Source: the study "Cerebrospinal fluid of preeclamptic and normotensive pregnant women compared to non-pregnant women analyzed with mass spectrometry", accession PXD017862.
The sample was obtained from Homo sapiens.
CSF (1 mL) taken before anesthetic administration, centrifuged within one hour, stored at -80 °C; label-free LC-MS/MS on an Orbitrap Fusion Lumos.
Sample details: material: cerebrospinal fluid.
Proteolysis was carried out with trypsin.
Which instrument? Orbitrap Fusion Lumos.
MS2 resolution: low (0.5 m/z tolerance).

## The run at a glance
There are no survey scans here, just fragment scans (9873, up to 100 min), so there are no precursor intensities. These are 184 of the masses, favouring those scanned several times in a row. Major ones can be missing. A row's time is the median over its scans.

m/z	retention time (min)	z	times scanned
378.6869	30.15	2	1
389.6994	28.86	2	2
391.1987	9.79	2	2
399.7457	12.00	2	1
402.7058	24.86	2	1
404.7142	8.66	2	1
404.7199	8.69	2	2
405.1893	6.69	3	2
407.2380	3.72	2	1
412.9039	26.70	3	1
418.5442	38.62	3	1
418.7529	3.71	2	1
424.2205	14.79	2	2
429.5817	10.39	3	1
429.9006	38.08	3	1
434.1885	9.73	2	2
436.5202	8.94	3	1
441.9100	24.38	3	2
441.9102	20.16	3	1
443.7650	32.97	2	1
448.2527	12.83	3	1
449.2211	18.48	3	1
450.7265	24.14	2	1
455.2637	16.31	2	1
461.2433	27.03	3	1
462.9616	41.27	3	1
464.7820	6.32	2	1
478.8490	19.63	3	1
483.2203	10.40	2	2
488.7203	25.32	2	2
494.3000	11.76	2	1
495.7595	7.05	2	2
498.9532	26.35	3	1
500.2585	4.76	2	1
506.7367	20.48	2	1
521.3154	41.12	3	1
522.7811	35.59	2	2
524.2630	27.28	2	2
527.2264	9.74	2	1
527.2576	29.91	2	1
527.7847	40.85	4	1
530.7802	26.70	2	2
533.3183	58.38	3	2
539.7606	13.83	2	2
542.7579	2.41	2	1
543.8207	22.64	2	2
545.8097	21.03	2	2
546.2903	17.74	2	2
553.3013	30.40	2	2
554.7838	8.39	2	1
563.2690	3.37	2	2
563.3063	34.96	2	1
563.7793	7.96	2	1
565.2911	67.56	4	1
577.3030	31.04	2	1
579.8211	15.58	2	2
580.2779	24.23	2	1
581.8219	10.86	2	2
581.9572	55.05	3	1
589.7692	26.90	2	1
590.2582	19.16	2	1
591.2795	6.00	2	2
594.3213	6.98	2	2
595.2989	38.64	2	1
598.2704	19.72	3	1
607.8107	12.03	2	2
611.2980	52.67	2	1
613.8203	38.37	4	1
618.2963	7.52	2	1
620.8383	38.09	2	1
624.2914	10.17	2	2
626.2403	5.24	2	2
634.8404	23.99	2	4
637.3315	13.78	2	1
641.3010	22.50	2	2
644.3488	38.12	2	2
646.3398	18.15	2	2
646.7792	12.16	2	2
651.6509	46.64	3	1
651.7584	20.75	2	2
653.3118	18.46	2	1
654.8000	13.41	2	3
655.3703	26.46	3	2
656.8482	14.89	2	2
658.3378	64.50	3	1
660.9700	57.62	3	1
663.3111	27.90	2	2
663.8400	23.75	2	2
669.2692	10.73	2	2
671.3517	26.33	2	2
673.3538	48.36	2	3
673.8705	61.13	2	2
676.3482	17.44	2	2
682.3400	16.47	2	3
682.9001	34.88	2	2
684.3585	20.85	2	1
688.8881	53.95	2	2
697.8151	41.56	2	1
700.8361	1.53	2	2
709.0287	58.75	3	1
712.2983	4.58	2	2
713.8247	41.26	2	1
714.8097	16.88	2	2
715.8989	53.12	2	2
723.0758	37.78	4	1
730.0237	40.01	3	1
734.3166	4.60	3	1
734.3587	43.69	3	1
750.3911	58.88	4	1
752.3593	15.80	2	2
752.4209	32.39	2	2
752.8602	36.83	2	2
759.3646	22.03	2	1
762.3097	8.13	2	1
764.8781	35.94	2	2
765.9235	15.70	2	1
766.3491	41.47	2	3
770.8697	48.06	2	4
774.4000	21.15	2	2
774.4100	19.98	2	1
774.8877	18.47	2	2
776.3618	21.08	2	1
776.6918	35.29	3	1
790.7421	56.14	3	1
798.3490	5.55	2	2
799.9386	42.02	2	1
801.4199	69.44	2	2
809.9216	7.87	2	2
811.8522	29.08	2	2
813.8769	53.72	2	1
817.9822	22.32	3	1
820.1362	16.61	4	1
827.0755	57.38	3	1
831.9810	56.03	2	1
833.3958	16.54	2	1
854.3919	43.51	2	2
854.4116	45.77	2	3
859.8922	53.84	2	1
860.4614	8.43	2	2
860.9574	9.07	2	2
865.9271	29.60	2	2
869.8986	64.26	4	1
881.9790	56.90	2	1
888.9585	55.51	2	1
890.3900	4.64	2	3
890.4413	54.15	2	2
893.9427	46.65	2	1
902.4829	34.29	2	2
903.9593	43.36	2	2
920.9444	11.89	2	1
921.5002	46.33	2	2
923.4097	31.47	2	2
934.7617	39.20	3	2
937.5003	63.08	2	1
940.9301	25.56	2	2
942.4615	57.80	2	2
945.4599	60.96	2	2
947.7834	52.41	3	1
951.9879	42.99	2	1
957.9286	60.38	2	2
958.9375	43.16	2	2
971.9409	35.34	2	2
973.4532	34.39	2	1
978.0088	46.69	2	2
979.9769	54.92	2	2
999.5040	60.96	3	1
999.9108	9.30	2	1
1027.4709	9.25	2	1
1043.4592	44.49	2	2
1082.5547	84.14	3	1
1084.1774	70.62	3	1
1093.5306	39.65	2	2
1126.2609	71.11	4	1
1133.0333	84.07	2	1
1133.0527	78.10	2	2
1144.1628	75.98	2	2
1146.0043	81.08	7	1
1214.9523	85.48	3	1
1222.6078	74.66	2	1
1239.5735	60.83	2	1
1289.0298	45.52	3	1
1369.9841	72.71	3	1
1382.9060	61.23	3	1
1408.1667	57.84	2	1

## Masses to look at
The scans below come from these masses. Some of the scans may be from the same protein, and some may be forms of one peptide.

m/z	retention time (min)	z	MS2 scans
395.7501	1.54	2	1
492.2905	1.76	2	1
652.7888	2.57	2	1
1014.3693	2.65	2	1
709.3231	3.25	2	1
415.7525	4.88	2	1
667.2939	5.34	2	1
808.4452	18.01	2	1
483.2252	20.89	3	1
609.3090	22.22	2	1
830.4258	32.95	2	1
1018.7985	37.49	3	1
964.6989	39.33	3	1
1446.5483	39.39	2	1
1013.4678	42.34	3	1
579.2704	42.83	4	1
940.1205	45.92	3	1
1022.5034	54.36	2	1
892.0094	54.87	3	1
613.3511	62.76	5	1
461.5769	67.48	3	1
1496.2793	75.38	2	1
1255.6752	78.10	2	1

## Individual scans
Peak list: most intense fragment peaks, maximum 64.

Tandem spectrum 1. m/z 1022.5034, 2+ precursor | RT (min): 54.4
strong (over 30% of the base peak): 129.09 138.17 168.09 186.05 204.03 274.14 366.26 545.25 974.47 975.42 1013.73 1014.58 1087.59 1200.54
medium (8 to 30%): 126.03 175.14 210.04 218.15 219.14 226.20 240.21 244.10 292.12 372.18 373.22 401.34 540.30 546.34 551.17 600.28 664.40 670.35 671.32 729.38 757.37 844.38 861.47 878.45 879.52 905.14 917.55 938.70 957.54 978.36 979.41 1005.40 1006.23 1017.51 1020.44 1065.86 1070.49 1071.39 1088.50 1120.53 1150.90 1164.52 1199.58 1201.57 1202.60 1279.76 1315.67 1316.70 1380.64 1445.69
Assigned peaks: y1 +R = 175.14, y3 +LL = 401.34, y6 +PGD = 670.35, y7 +S = 757.37, y8 +C[Carbamidomethyl] = 917.55, y9 +G = 974.47, y10 +L = 1087.59, y11 +L = 1200.54, y12 +D = 1315.67, b3 +KQD = 372.18, b5 +LD = 600.28, b6 +E = 729.38, b7 +D = 844.38, b8 +L = 957.54, b9 +L = 1070.49, b2-NH3 = 240.21, parent-H2O++ = 1013.73, y6 isotope = 671.32, y9 isotope = 975.42, b9 isotope = 1071.39, y10 isotope = 1088.50, y11 isotope = 1201.57, y12 isotope = 1316.70
Match: KQDLDEDLLGC[Carbamidomethyl]SPGDLLR - confident, 99%

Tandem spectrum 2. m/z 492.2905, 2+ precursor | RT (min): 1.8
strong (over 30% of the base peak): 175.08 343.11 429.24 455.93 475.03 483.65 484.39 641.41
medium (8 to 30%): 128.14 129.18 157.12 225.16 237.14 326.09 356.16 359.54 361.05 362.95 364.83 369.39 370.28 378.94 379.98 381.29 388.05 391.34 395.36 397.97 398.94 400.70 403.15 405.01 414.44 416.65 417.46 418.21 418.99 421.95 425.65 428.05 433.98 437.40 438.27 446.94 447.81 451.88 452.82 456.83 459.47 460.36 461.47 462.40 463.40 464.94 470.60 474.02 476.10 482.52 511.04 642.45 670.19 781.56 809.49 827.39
Assigned peaks: y1 +R = 175.08, y6 = 641.41, y8 +AD = 827.39, y8++ = 414.44, b3 +RAD = 343.11, b8 = 809.49, y1-H2O = 157.12, b3-NH3 = 326.09, parent-H2O++ = 483.65, y6 isotope = 642.45
Match: RADGKPIAR - confident, 99%

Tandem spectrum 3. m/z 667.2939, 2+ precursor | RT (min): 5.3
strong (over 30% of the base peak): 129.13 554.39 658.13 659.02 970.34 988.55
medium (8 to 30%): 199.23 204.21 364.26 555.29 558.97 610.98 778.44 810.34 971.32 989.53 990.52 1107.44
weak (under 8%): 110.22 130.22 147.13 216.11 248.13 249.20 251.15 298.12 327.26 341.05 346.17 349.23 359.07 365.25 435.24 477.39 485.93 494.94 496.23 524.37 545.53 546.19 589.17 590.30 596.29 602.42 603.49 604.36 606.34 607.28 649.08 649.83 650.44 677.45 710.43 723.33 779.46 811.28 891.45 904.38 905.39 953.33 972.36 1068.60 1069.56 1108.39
Assigned peaks: y1 +K = 147.13, y2 +G = 204.21, y4 +AC[Carbamidomethyl] = 435.24, y6 +C[Carbamidomethyl]Q = 723.33, y7 +S = 810.34, y8 +C[Carbamidomethyl] = 970.34, y9 +H = 1107.44, y9++ = 554.39, y10++ +L = 610.98, b4 = 524.37, y1-H2O = 129.13, a2 = 199.23, a4 = 496.23, b3 or y3 = 364.26, parent-H2O++ = 658.13, imm. H = 110.22, y7 isotope = 811.28, y8 isotope = 971.32, y9 isotope = 1108.39
Match: ILHC[Carbamidomethyl]SC[Carbamidomethyl]QAC[Carbamidomethyl]GK - confident, 99%

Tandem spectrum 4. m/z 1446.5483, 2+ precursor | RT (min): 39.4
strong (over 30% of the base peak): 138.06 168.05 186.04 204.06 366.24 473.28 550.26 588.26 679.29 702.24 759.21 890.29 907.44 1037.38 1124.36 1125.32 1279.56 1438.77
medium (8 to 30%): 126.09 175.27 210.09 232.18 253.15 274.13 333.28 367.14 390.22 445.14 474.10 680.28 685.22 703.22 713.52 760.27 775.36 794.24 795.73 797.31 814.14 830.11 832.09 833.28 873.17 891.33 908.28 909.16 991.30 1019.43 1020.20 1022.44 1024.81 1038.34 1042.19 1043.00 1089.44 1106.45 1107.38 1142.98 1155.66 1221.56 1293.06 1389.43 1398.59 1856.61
Assigned peaks: y1 +R = 175.27, y2 +G = 232.18, y3 +T = 333.28, y4 +G = 390.22, y5 +C[Carbamidomethyl] = 550.26, y6 +E = 679.29, y7 +D = 794.24, y8 +I = 907.44, y9 +D = 1022.44, y12 +SC[Carbamidomethyl]E = 1398.59, b4 = 473.28, b5 +D = 588.26, b6 +N = 702.24, b7 +G = 759.21, b8 +M = 890.29, b9 +F = 1037.38, b10 +S = 1124.36, b11 +P = 1221.56, b6-NH3 = 685.22, b8-NH3 = 873.17, b9-H2O = 1019.43, b10-H2O = 1106.45, a4 = 445.14, b4 isotope = 474.10, y6 isotope = 680.28, b6 isotope = 703.22, b8 isotope = 891.33, y8 isotope = 908.28, b9 isotope = 1038.34, b10 isotope = 1125.32
Match: DGYHDNGMFSPSGESC[Carbamidomethyl]EDIDEC[Carbamidomethyl]GTGR - confident, 99%

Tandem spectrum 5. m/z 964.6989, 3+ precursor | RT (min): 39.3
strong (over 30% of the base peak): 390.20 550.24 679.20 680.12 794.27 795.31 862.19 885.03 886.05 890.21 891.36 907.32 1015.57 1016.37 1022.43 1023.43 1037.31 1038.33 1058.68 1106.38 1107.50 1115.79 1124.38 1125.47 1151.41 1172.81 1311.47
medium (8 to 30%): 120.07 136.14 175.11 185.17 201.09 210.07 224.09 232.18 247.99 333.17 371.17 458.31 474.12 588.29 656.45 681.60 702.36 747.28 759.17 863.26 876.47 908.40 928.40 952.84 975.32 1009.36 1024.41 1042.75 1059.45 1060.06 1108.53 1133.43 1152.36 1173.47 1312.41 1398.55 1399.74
Same neutral mass as scan 4, in a different charge state and at about the same time. Recurring here: that scan's y3, y4, y5, y6, y7, y8, y9 and y12.
Assigned peaks: y1 +R = 175.11, y2 +G = 232.18, y3 +T = 333.17, y4 +G = 390.20, y5 +C[Carbamidomethyl] = 550.24, y6 +E = 679.20, y7 +D = 794.27, y8 +I = 907.32, y9 +D = 1022.43, y10 +E = 1151.41, y11 +C[Carbamidomethyl] = 1311.47, y11++ = 656.45, y12 +S = 1398.55, y16++ = 885.03, y17++ +S = 928.40, b5 = 588.29, b6 +N = 702.36, b7 +G = 759.17, b8 +M = 890.21, b9 +F = 1037.31, b10 +S = 1124.38, y10-H2O = 1133.43, b10-H2O = 1106.38, a9 = 1009.36, imm. F = 120.07, imm. Y = 136.14, y7 isotope = 795.31, b8 isotope = 891.36, y8 isotope = 908.40, y9 isotope = 1023.43, b9 isotope = 1038.33, b10 isotope = 1125.47, y10 isotope = 1152.36, y11 isotope = 1312.41, y12 isotope = 1399.74
Match: DGYHDNGMFSPSGESC[Carbamidomethyl]EDIDEC[Carbamidomethyl]GTGR - confident, 99%

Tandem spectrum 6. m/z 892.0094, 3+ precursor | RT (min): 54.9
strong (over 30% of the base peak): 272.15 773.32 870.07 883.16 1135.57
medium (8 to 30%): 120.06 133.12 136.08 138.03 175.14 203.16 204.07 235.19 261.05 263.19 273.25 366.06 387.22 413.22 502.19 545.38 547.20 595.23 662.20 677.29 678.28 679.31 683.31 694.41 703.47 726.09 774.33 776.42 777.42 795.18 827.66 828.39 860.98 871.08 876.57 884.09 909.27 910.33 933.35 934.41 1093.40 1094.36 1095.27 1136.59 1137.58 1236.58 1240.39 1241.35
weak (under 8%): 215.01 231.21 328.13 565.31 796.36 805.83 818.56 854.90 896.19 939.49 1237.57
Assigned peaks: y1 +R = 175.14, y2 +P = 272.15, y3 +D = 387.22, y4 +C[Carbamidomethyl] = 547.20, y6 +PE = 773.32, y7 +C[Carbamidomethyl] = 933.35, y8 +C[Carbamidomethyl] = 1093.40, y9 +F = 1240.39, y10++ +L = 677.29, y14++ = 883.16, b2 +MV = 231.21, b6 = 795.18, b7 +N = 909.27, b18-H2O++ = 1135.57, a2 = 203.16, imm. F = 120.06, y6 isotope = 774.33, b7 isotope = 910.33, y7 isotope = 934.41, y8 isotope = 1094.36, y9 isotope = 1241.35
Match: MVC[Carbamidomethyl]DC[Carbamidomethyl]ENPTVDLFC[Carbamidomethyl]C[Carbamidomethyl]PEC[Carbamidomethyl]DPR - confident, 99%

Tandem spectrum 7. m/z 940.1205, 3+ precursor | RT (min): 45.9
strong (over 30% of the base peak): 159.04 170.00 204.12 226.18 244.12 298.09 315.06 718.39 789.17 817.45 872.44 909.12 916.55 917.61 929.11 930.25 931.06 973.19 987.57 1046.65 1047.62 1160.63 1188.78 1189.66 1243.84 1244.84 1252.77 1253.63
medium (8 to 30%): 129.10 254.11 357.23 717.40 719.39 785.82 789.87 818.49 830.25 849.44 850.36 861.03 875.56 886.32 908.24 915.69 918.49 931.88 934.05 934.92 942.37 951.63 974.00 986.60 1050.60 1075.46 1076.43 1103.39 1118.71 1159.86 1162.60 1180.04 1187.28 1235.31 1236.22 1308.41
Assigned peaks: y10 = 1243.84, y14++ = 849.44, y16++ +SC[Carbamidomethyl] = 973.19, y17++ +F = 1046.65, y19++ +NI = 1159.86, y20++ +G = 1188.78, y21++ +Q = 1252.77, b2 +WQ = 315.06, y1-H2O = 129.10, b9-H2O or y18++ = 1103.39, parent-H2O+++ = 934.05, imm. W = 159.04
Match: WQQGNIFSC[Carbamidomethyl]SVMHEALHNRFTQK - probable, 90%

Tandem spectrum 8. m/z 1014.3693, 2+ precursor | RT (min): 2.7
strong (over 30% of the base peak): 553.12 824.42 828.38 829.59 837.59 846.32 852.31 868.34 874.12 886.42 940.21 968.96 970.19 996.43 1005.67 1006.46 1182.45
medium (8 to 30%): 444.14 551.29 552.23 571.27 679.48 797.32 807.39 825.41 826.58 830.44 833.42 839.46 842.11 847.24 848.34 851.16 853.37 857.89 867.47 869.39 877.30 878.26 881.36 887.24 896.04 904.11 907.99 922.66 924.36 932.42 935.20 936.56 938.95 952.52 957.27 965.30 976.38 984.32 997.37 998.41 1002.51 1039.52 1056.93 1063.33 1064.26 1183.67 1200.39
Assigned peaks: y7 = 828.38, y8 +H = 965.30, y10 +GC[Carbamidomethyl] = 1182.45, b7 = 846.32, b9 +GC[Carbamidomethyl] = 1063.33, b10 +H = 1200.39, parent-H2O++ = 1005.67, b7 isotope = 847.24, b9 isotope = 1064.26
Match: C[Carbamidomethyl]DC[Carbamidomethyl]SHADGC[Carbamidomethyl]HPTTGHC[Carbamidomethyl]R - probable, 90%

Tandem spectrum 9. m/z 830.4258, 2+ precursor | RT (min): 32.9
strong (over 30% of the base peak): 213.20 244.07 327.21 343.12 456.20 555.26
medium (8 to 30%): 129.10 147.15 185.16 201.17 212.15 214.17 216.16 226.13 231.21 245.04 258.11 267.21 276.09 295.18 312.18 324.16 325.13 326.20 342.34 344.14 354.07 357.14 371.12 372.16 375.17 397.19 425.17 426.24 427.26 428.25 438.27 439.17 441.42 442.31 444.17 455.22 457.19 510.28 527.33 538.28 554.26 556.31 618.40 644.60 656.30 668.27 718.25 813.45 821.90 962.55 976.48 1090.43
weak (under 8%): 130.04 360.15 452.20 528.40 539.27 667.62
Assigned peaks: y1 +K = 147.15, y3 +VP = 343.12, y5 +SP = 527.33, b3 +SRQ = 372.16, y1-H2O = 129.10, y3-H2O = 325.13, y5-NH3 = 510.28, b3-H2O = 354.07, a2 = 216.16, b2-H2O or y2-H2O = 226.13, y2 or b2 = 244.07, y6 or b6-H2O = 656.30, y5 isotope = 528.40
Match: SRQQSSSSRESPVPK - confident, 99%

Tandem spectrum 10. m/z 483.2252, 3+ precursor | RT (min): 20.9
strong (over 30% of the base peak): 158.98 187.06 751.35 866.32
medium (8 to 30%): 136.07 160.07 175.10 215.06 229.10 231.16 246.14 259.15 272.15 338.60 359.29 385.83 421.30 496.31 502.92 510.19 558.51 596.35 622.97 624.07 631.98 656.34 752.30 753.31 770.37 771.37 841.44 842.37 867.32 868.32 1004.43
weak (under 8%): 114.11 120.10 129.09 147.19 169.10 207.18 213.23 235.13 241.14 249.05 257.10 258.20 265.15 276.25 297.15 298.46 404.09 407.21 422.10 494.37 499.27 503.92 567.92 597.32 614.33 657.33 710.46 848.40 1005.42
Assigned peaks: y1 +R = 175.10, y2 +P = 272.15, y3 +S = 359.29, y12++ = 567.92
Match: ALEEGDGSVSGSSPR - confident, 98%

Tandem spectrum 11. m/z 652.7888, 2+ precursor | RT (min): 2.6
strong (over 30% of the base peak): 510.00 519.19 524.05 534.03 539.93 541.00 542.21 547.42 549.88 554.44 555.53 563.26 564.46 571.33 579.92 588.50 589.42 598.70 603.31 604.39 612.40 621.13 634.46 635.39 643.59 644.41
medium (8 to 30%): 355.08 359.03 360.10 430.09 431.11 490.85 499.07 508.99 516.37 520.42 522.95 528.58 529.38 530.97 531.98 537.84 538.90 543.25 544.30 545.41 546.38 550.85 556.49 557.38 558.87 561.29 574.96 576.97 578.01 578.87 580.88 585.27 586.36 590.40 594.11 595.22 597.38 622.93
Assigned peaks: b4-H2O = 499.07, y4 or y9++ = 588.50, parent-H2O++ = 643.59
Match: EEEEAEQERR - possible, 60%; alternatively another sequence or form - possible, 40%

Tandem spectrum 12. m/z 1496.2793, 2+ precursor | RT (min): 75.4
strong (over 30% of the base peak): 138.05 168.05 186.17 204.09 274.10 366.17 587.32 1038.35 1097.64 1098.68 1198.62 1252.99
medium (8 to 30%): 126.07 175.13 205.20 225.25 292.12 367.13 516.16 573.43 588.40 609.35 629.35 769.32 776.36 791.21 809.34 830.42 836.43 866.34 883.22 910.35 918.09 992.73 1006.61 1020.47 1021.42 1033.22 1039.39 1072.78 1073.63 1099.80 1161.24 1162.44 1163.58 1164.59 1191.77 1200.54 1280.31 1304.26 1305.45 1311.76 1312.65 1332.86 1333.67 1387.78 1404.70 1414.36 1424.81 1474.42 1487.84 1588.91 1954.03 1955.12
Assigned peaks: y1 +R = 175.13, y4 +LWL = 587.32, y6 +QD = 830.42, y9 +PAV = 1097.64, y10 +T = 1198.62, y11 +L = 1311.76, y12 +L = 1424.81, y17 = 1954.03, y22++ = 1252.99, y23++ +C[Carbamidomethyl] = 1332.86, b7 = 809.34, b8 +T = 910.35, b9 +Q = 1038.35, b12 +PLG = 1305.45, b13 +V = 1404.70, b7-H2O = 791.21, b9-H2O = 1020.47, y4 isotope = 588.40, b9 isotope = 1039.39, y9 isotope = 1098.68, y11 isotope = 1312.65
Match: TPEC[Carbamidomethyl]PSHTQPLGVYLLTPAVQDLWLR - confident, 99%

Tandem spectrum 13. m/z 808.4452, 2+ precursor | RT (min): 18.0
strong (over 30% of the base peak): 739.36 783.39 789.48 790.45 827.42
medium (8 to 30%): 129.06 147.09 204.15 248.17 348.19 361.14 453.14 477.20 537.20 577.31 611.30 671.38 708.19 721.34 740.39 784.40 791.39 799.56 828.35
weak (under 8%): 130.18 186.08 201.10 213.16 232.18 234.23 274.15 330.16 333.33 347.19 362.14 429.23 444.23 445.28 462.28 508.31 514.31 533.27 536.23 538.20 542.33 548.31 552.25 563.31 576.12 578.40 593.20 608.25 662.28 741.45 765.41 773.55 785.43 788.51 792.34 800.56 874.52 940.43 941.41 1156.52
Assigned peaks: y1 +K = 147.09, y3 +AE = 347.19, y4 +D = 462.28, y5 +T = 563.31, y7 +LL = 789.48, y9++ +WK = 552.25, b7 = 827.42, b8 +L = 940.43, y3-NH3 = 330.16, y4-H2O = 444.23, y13-H2O++ = 721.34, a6 = 671.38, a1 or y1-H2O = 129.06, parent-H2O++ = 799.56, y7 isotope = 790.45, b7 isotope = 828.35
Match: RLGADWKLLTDAEK - likely, 80%; alternatively another sequence or form - unlikely, 20%

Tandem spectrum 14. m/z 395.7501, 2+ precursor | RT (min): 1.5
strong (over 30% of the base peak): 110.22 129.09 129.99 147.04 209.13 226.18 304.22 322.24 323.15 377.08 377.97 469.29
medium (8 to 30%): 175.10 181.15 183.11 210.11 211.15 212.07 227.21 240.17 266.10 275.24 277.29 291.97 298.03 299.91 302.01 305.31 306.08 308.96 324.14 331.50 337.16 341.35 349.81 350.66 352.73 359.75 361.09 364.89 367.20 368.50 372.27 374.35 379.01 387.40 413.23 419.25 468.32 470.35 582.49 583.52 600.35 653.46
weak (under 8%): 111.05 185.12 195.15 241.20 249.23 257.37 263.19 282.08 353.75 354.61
Assigned peaks: y1 +K = 147.04, y2 +K = 275.24, y3 +P = 372.27, y4 +P = 469.29, y5 +L = 582.49, y6 +A = 653.46, b2 +HA = 209.13, b3 +L = 322.24, b4 +P = 419.25, y1-H2O = 129.09, b3-H2O = 304.22, a2 = 181.15, y4 isotope = 470.35
Match: HALPPKK - confident, 99%

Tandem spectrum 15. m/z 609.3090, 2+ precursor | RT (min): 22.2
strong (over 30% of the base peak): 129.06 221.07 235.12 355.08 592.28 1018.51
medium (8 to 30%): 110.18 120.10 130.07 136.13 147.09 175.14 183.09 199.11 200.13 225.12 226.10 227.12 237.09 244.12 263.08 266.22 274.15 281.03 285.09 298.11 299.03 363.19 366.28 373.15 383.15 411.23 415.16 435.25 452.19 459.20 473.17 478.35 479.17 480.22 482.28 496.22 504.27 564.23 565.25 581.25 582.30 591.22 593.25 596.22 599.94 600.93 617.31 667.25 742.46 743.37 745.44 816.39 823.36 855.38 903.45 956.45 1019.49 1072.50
Assigned peaks: y1 +R = 175.14, y4 +SEL = 504.27, y5 +L = 617.31, y6 +Q = 745.44, y7 +A = 816.39, y8 +S = 903.45, y9 +D = 1018.51, b2 +AQ = 200.13, b5 +DSA = 473.17, b2-NH3 = 183.09, b3-NH3 = 298.11
Match: AQDSAQLSELR - confident, 99%

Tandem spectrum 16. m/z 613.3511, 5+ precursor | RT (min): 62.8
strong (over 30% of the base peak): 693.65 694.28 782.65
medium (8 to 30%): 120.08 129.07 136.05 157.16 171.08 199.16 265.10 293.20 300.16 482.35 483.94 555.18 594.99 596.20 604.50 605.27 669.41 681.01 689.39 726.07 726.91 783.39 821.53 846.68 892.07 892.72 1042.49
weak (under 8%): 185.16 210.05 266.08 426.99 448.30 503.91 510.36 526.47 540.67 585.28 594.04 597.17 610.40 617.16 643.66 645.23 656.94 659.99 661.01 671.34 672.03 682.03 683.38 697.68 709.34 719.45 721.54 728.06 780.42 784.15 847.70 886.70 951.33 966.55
Assigned peaks: y11++ = 555.18, y14++ +GER = 726.07, y15++ +L = 782.65, y16++ +K = 846.68, y25+++ = 892.07, b2 +YE = 293.20, y1-H2O = 157.16, a2 = 265.10, imm. F = 120.08, imm. Y = 136.05
Match: YEPPFRGLLANLKLGERPPALLGSQGLR - probable, 90%

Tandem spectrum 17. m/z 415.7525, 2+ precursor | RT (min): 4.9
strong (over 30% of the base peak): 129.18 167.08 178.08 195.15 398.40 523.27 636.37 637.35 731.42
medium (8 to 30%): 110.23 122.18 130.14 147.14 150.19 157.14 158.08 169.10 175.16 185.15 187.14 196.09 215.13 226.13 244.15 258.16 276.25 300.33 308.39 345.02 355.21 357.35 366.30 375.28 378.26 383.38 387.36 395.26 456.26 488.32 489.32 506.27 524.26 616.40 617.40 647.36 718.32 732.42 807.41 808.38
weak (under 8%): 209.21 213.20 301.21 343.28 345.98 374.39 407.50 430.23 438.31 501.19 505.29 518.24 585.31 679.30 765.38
Assigned peaks: y1 +K = 147.14, y2 +E = 276.25, y3 +V = 375.28, y4 +L = 488.32, y5 +K = 616.40, y6 +D = 731.42, y6++ = 366.30, b2 +VD = 215.13, b3 +K = 343.28, b4 +L = 456.26, y1-H2O = 129.18, y2-H2O = 258.16, b4-H2O = 438.31, a2 = 187.14, y4 isotope = 489.32, y5 isotope = 617.40, y6 isotope = 732.42
Match: VDKLVEK - probable, 95%

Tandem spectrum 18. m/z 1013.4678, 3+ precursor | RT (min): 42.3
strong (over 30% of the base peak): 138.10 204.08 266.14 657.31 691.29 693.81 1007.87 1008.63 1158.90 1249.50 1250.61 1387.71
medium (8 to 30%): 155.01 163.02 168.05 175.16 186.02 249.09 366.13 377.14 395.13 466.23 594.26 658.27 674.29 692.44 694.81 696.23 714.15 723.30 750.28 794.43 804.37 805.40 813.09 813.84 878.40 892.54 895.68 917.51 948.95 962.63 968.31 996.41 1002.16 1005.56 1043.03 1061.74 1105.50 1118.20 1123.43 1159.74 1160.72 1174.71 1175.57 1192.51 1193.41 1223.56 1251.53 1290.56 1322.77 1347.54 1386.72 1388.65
Assigned peaks: y1 +R = 175.16, y3 +SD = 377.14, y6 +PC[Carbamidomethyl]G = 691.29, y7 +L = 804.37, y8 +L = 917.51, y10 +GM = 1105.50, y11 +S = 1192.51, y12 +G = 1249.50, y13 +H = 1386.72, y13++ = 693.81, y14++ +L = 750.28, y20++ = 1043.03, y21++ +C[Carbamidomethyl] = 1123.43, y22++ +A = 1158.90, b2 +HQ = 266.14, b3 +E = 395.13, b4 +A = 466.23, b6 +QE = 723.30, b7 +A = 794.43, b12++ = 657.31, b16++ = 895.68, b19++ +GSG = 996.41, b20++ +M = 1061.74, b21++ +L = 1118.20, b22++ +L = 1174.71, y6-NH3 = 674.29, b2-NH3 = 249.09, y5 or b5 = 594.26, y23++ or b23++ = 1223.56, y25++ or b25-H2O++ = 1322.77, parent-H2O+++ = 1007.87, y6 isotope = 692.44, y12 isotope = 1250.61
Match: HQEAQEAC[Carbamidomethyl]SSQGLILHGSGMLLPC[Carbamidomethyl]GSDR - confident, 99%

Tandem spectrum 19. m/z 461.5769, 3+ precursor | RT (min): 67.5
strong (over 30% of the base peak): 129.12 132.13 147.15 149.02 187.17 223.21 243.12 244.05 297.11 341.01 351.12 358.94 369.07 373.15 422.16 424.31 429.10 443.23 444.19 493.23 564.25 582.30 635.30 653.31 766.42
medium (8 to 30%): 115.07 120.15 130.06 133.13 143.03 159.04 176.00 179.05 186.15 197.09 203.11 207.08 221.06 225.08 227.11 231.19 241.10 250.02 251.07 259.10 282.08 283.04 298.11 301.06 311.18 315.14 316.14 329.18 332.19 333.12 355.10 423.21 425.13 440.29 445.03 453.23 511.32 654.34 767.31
Assigned peaks: y1 +I = 132.13, b2 +EP = 227.11, b6 = 511.32, b7 +A = 582.30, b8 +A = 653.31, b9 +L = 766.42, b4-H2O = 351.12, b6-H2O = 493.23, b5 or b10++ = 440.29, b8 isotope = 654.34, b9 isotope = 767.31
Match: EPAAAAAALLGGEEI - confident, 99%

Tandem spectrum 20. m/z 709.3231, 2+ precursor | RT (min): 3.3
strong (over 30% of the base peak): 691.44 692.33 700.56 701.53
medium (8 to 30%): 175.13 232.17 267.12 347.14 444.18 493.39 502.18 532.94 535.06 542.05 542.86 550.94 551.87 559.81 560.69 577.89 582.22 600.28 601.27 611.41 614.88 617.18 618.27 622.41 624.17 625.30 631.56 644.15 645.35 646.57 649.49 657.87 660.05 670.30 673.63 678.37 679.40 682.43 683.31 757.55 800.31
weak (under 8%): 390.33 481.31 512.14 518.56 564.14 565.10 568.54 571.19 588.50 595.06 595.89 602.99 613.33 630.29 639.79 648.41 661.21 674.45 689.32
Assigned peaks: y1 or b2 = 175.13, y2 or b3 = 232.17, y12++ or b13++ = 622.41, parent-H2O++ = 700.56
Match: SSGSGKM[Oxidation]SYTSPGR - possible, 40%; alternatively another sequence or form - possible, 60%

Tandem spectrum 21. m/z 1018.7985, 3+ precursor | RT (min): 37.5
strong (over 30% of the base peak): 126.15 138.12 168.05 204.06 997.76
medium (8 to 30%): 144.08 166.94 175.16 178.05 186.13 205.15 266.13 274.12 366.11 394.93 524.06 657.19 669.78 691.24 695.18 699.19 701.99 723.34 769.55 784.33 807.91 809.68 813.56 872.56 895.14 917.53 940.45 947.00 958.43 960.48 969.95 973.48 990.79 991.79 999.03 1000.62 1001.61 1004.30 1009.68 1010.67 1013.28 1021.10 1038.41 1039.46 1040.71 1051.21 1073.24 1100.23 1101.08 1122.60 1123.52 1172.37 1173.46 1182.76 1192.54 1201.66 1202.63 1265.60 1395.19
Compared with scan 18, this peptide measures about 15.99 Da heavier. The peaks in common include that scan's b2, b6, b12++, y1, y6 and y8. Shifted by that mass, divided by the ion's charge: that scan's b22++ to 1182.76, y12 to 1265.60, y13++ to 701.99, y20++ to 1051.21.
Assigned peaks: y1 +R = 175.16, y6 = 691.24, y8 +LL = 917.53, y12 = 1265.60, y13++ +H = 701.99, y20++ = 1051.21, y26++ = 1395.19, b2 +HQ = 266.13, b6 = 723.34, b12++ = 657.19, b22++ = 1182.76, b18-H2O++ = 958.43
Match: HQEAQEAC[Carbamidomethyl]SSQGLILHGSGM[Oxidation]LLPC[Carbamidomethyl]GSDR - probable, 90%

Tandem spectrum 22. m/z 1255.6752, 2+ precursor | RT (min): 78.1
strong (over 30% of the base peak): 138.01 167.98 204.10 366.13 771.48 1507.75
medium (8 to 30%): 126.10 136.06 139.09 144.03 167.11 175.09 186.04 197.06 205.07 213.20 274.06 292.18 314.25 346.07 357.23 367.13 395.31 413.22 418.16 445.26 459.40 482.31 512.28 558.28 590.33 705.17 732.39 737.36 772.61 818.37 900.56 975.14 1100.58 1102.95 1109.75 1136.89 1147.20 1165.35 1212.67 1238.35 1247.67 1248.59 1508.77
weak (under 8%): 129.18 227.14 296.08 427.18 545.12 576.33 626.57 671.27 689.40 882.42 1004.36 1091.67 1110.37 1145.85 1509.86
Assigned peaks: y7 = 771.48, y8 +E = 900.56, y11 +FSI = 1247.67, y13 +PY = 1507.75, b2 +LV = 213.20, b5 +YSI = 576.33, b6 +L = 689.40, b7 +E = 818.37, y1-H2O = 129.18, y4-NH3 = 427.18, y8-H2O = 882.42, b4-H2O = 445.26, b5-H2O = 558.28, b6-H2O = 671.27, y10 or b10 = 1100.58, imm. Y = 136.06, y7 isotope = 772.61, y13 isotope = 1508.77
Match: LVYSILEGQPYFSIEPETAIIK - probable, 90%

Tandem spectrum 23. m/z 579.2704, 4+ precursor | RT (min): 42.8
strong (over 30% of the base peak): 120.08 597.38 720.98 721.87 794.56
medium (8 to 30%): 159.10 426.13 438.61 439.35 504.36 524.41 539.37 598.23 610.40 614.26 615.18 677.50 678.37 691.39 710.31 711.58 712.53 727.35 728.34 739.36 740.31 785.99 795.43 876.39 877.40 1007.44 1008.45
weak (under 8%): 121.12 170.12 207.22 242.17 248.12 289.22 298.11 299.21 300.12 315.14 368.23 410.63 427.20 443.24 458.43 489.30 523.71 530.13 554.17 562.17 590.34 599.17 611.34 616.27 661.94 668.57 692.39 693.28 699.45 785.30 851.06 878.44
Relative to scan 7, the neutral mass is about 504.29 Da lighter. Shared peaks include that scan's b2. Shifted by that mass, divided by the ion's charge: scan 7's y10 to 739.36 (y6 here), y14++ to 597.38 (y10++ here), y16++ to 720.98 (y12++ here), y17++ to 794.56 (y13++ here).
Assigned peaks: y2 +NR = 289.22, y4 +LH = 539.37, y5 +A = 610.40, y6 +E = 739.36, y7 +H = 876.39, y7++ = 438.61, y8 +M = 1007.44, y8++ = 504.36, y10++ +SV = 597.38, y11++ +C[Carbamidomethyl] = 677.50, y12++ +S = 720.98, y13++ +F = 794.56, y14++ +I = 851.06, b2 +WQ = 315.14, b3 +Q = 443.24, b5 +GN = 614.26, b6 +I = 727.35, y13-H2O++ = 785.30, b2-NH3 = 298.11, y3 or b3-NH3 = 426.13, b6-NH3 or y18+++ = 710.31, imm. F = 120.08, imm. W = 159.10, y5 isotope = 611.34, b5 isotope = 615.18, b6 isotope = 728.34, y7 isotope = 877.40, y8 isotope = 1008.45
Match: WQQGNIFSC[Carbamidomethyl]SVMHEALHNR - confident, 99%

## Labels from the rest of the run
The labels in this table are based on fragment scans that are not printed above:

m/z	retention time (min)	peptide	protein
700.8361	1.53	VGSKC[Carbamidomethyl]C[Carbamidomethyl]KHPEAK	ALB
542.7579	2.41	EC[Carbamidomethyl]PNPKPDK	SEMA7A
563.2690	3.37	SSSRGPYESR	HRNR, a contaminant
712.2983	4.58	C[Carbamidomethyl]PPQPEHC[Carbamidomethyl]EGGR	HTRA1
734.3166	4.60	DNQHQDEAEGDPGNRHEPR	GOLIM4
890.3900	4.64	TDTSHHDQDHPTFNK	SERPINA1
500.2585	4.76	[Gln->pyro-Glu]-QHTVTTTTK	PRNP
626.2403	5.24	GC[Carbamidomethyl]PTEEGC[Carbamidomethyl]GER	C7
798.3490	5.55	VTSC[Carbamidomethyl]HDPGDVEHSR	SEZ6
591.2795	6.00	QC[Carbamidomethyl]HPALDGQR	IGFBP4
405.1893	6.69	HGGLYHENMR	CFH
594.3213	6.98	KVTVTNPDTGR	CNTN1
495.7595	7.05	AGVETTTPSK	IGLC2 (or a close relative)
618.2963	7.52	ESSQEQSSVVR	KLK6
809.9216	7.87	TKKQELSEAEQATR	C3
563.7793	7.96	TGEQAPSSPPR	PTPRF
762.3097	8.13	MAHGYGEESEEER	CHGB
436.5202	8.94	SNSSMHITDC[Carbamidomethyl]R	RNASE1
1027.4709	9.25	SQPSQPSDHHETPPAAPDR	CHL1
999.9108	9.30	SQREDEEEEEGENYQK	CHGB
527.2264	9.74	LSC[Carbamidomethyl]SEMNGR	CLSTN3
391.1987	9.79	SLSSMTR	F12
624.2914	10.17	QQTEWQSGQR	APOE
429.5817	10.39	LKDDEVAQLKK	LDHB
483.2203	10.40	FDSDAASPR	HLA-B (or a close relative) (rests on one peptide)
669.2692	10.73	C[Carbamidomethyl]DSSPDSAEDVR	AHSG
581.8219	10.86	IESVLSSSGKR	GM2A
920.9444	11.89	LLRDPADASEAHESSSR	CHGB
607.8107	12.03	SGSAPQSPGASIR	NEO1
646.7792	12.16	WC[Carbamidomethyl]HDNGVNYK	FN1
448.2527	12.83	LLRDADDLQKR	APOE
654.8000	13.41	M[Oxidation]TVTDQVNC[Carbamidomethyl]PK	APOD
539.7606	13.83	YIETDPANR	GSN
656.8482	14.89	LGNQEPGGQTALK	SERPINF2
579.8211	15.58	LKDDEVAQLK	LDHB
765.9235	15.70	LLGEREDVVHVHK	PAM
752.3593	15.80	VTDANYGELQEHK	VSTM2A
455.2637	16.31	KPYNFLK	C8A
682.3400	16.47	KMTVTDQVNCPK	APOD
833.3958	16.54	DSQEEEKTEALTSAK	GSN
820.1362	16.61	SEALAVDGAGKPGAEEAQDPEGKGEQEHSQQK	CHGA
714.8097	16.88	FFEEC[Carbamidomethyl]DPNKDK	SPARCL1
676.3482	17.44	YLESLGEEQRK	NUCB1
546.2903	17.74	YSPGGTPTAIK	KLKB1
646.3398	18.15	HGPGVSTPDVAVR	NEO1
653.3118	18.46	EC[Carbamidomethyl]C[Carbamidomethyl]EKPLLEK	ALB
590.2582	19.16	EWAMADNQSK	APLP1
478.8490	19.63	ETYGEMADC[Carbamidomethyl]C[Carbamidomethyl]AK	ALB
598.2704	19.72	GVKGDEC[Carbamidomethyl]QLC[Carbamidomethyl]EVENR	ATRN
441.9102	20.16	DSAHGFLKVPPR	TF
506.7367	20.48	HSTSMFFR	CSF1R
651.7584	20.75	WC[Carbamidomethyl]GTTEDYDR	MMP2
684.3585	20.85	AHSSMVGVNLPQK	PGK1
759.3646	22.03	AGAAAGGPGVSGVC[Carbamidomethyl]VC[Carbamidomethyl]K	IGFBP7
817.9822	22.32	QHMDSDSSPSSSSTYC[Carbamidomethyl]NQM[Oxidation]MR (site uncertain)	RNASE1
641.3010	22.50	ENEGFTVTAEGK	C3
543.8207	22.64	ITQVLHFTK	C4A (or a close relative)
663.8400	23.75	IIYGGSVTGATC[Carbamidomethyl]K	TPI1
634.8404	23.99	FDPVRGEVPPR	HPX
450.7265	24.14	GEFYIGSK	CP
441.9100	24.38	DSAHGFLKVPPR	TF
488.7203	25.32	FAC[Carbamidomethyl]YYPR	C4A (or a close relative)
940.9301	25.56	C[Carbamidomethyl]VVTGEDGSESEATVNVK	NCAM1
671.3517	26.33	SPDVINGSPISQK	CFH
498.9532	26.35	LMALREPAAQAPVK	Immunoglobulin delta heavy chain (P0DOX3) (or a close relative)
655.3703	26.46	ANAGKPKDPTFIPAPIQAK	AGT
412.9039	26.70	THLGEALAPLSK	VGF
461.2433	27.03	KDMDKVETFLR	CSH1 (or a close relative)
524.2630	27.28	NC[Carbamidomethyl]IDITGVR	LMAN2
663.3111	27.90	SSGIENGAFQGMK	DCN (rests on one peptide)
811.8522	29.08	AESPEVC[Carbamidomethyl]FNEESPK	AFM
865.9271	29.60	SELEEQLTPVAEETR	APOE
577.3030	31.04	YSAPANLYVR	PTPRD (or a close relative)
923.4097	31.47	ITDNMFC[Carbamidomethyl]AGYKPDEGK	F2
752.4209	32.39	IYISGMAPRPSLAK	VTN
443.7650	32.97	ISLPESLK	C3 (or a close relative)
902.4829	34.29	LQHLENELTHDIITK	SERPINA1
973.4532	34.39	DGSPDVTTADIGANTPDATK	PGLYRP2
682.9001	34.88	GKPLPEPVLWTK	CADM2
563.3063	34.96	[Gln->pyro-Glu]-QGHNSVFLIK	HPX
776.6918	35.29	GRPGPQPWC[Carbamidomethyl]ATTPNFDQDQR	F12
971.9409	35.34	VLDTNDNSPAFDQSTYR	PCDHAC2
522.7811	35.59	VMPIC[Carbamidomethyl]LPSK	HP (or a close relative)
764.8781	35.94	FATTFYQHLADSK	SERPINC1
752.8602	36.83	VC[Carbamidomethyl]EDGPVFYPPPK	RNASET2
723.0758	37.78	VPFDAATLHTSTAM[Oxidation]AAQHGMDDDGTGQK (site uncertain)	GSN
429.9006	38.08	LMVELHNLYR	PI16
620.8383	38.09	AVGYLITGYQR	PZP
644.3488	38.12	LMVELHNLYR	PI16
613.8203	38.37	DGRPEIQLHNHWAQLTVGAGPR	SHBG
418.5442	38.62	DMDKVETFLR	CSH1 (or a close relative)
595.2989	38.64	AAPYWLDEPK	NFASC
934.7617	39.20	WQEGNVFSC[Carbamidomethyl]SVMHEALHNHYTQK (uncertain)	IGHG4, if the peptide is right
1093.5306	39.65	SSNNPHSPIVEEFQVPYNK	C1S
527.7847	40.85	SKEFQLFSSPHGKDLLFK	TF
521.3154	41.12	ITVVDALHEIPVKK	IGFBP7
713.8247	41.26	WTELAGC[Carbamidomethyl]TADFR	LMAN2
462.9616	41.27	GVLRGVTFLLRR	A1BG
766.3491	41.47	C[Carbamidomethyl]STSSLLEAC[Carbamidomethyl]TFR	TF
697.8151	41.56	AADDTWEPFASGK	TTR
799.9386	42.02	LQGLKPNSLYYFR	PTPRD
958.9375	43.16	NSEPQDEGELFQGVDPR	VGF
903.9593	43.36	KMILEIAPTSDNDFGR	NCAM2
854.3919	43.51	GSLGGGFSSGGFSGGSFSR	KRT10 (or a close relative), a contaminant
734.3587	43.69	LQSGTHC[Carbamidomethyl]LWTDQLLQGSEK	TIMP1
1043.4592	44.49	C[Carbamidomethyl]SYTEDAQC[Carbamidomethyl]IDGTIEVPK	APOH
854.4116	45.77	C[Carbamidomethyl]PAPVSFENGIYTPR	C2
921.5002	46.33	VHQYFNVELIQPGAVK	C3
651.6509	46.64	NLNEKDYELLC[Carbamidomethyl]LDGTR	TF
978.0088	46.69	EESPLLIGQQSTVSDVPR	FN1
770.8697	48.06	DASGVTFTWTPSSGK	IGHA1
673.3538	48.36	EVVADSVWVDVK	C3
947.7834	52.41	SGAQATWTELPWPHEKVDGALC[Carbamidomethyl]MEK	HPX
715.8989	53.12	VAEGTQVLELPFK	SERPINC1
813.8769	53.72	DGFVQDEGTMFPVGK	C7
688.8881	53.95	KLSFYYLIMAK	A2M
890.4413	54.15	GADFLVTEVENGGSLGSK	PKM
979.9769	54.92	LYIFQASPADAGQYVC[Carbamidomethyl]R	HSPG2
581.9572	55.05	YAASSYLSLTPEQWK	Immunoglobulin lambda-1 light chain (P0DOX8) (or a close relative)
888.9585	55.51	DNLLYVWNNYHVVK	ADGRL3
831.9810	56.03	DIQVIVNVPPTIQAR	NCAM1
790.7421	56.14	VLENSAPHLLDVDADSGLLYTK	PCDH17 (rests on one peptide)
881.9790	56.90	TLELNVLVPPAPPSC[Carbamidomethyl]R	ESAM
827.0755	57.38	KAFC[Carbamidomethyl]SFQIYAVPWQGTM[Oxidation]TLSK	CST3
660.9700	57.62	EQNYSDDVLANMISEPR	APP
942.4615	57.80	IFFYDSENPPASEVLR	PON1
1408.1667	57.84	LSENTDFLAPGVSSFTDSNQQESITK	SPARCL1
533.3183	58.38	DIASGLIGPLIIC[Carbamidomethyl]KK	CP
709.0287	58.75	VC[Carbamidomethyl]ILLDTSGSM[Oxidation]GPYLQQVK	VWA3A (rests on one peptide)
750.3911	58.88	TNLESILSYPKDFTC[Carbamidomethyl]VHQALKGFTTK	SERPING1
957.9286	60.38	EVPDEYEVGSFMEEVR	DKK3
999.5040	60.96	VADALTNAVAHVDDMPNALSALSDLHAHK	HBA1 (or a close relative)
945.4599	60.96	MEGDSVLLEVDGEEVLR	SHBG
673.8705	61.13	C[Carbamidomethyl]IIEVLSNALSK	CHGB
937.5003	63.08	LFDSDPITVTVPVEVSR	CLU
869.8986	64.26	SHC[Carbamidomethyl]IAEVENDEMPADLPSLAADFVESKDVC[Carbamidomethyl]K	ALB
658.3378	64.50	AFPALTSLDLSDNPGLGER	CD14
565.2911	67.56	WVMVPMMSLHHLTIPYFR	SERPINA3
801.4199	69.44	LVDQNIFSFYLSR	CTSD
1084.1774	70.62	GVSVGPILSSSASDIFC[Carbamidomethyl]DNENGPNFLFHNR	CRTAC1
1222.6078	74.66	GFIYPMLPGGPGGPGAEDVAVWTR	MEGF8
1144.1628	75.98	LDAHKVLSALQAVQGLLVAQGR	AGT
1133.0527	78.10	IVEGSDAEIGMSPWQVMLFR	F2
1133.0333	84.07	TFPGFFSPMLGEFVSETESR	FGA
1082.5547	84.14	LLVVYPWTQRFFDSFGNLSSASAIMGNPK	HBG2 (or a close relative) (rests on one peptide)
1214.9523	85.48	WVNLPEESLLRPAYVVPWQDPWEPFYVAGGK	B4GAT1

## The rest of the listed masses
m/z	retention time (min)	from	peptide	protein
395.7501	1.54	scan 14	HALPPKK	SEZ6L
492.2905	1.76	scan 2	RADGKPIAR	CNTN4
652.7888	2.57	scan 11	EEEEAEQERR (uncertain)	VGF, if the peptide is right
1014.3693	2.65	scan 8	C[Carbamidomethyl]DC[Carbamidomethyl]SHADGC[Carbamidomethyl]HPTTGHC[Carbamidomethyl]R	MEGF10
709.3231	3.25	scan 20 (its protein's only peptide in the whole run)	SSGSGKM[Oxidation]SYTSPGR (only a guess)	APC, if the peptide is right (rests on one peptide)
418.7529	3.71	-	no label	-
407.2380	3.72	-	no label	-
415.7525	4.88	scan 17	VDKLVEK	NBL1
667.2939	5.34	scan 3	ILHC[Carbamidomethyl]SC[Carbamidomethyl]QAC[Carbamidomethyl]GK	NBL1
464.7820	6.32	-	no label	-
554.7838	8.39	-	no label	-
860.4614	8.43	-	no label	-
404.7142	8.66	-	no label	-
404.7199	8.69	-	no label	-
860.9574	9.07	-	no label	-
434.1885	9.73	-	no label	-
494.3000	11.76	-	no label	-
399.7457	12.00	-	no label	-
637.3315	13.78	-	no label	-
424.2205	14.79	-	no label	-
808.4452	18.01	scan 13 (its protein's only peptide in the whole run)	RLGADWKLLTDAEK (uncertain)	SOX3, if the peptide is right (rests on one peptide)
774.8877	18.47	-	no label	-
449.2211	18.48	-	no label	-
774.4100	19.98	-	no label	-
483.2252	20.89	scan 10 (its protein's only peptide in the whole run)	ALEEGDGSVSGSSPR	FNBP4 (rests on one peptide)
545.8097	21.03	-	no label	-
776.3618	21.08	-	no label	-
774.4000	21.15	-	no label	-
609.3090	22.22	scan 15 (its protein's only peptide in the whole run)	AQDSAQLSELR	TMEM132C (rests on one peptide)
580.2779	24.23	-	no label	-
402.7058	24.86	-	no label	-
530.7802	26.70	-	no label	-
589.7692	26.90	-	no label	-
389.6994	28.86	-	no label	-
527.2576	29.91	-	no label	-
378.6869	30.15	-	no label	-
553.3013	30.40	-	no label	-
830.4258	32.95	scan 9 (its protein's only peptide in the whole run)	SRQQSSSSRESPVPK	RASAL2 (rests on one peptide)
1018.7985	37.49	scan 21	HQEAQEAC[Carbamidomethyl]SSQGLILHGSGM[Oxidation]LLPC[Carbamidomethyl]GSDR	APLP1
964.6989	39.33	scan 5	DGYHDNGMFSPSGESC[Carbamidomethyl]EDIDEC[Carbamidomethyl]GTGR	NELL2
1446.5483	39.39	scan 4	DGYHDNGMFSPSGESC[Carbamidomethyl]EDIDEC[Carbamidomethyl]GTGR	NELL2
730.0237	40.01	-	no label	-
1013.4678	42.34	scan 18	HQEAQEAC[Carbamidomethyl]SSQGLILHGSGMLLPC[Carbamidomethyl]GSDR	APLP1
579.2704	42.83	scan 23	WQQGNIFSC[Carbamidomethyl]SVMHEALHNR	IGHG3
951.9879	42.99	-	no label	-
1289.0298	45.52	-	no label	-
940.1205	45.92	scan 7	WQQGNIFSC[Carbamidomethyl]SVMHEALHNRFTQK	IGHG3
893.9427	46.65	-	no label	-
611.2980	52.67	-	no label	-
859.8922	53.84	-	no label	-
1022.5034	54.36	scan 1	KQDLDEDLLGC[Carbamidomethyl]SPGDLLR	FSTL4
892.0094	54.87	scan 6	MVC[Carbamidomethyl]DC[Carbamidomethyl]ENPTVDLFC[Carbamidomethyl]C[Carbamidomethyl]PEC[Carbamidomethyl]DPR	NELL2
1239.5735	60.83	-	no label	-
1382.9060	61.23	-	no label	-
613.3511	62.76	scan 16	YEPPFRGLLANLKLGERPPALLGSQGLR	NRXN2
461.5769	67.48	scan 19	EPAAAAAALLGGEEI	DKK3
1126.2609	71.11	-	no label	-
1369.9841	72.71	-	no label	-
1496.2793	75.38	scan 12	TPEC[Carbamidomethyl]PSHTQPLGVYLLTPAVQDLWLR	Immunoglobulin delta heavy chain (P0DOX3) (or a close relative)
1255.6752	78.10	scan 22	LVYSILEGQPYFSIEPETAIIK	CDH8
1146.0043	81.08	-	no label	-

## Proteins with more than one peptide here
- Scans 3 and 17: 2 peptides of Neuroblastoma suppressor of tumorigenicity 1 (NBL1, P41271). These scans cover residues 108-125 of its 181 residues.
- Scans 4, 5 and 6: 2 peptides of Protein kinase C-binding protein NELL2 (NELL2, Q99435). These scans cover residues 585-610 and 675-695 of its 816 residues.
- Scans 7 and 23: 2 peptides of Immunoglobulin heavy constant gamma 3 (IGHG3, P01860). These scans cover residues 347-369 of its 446 residues.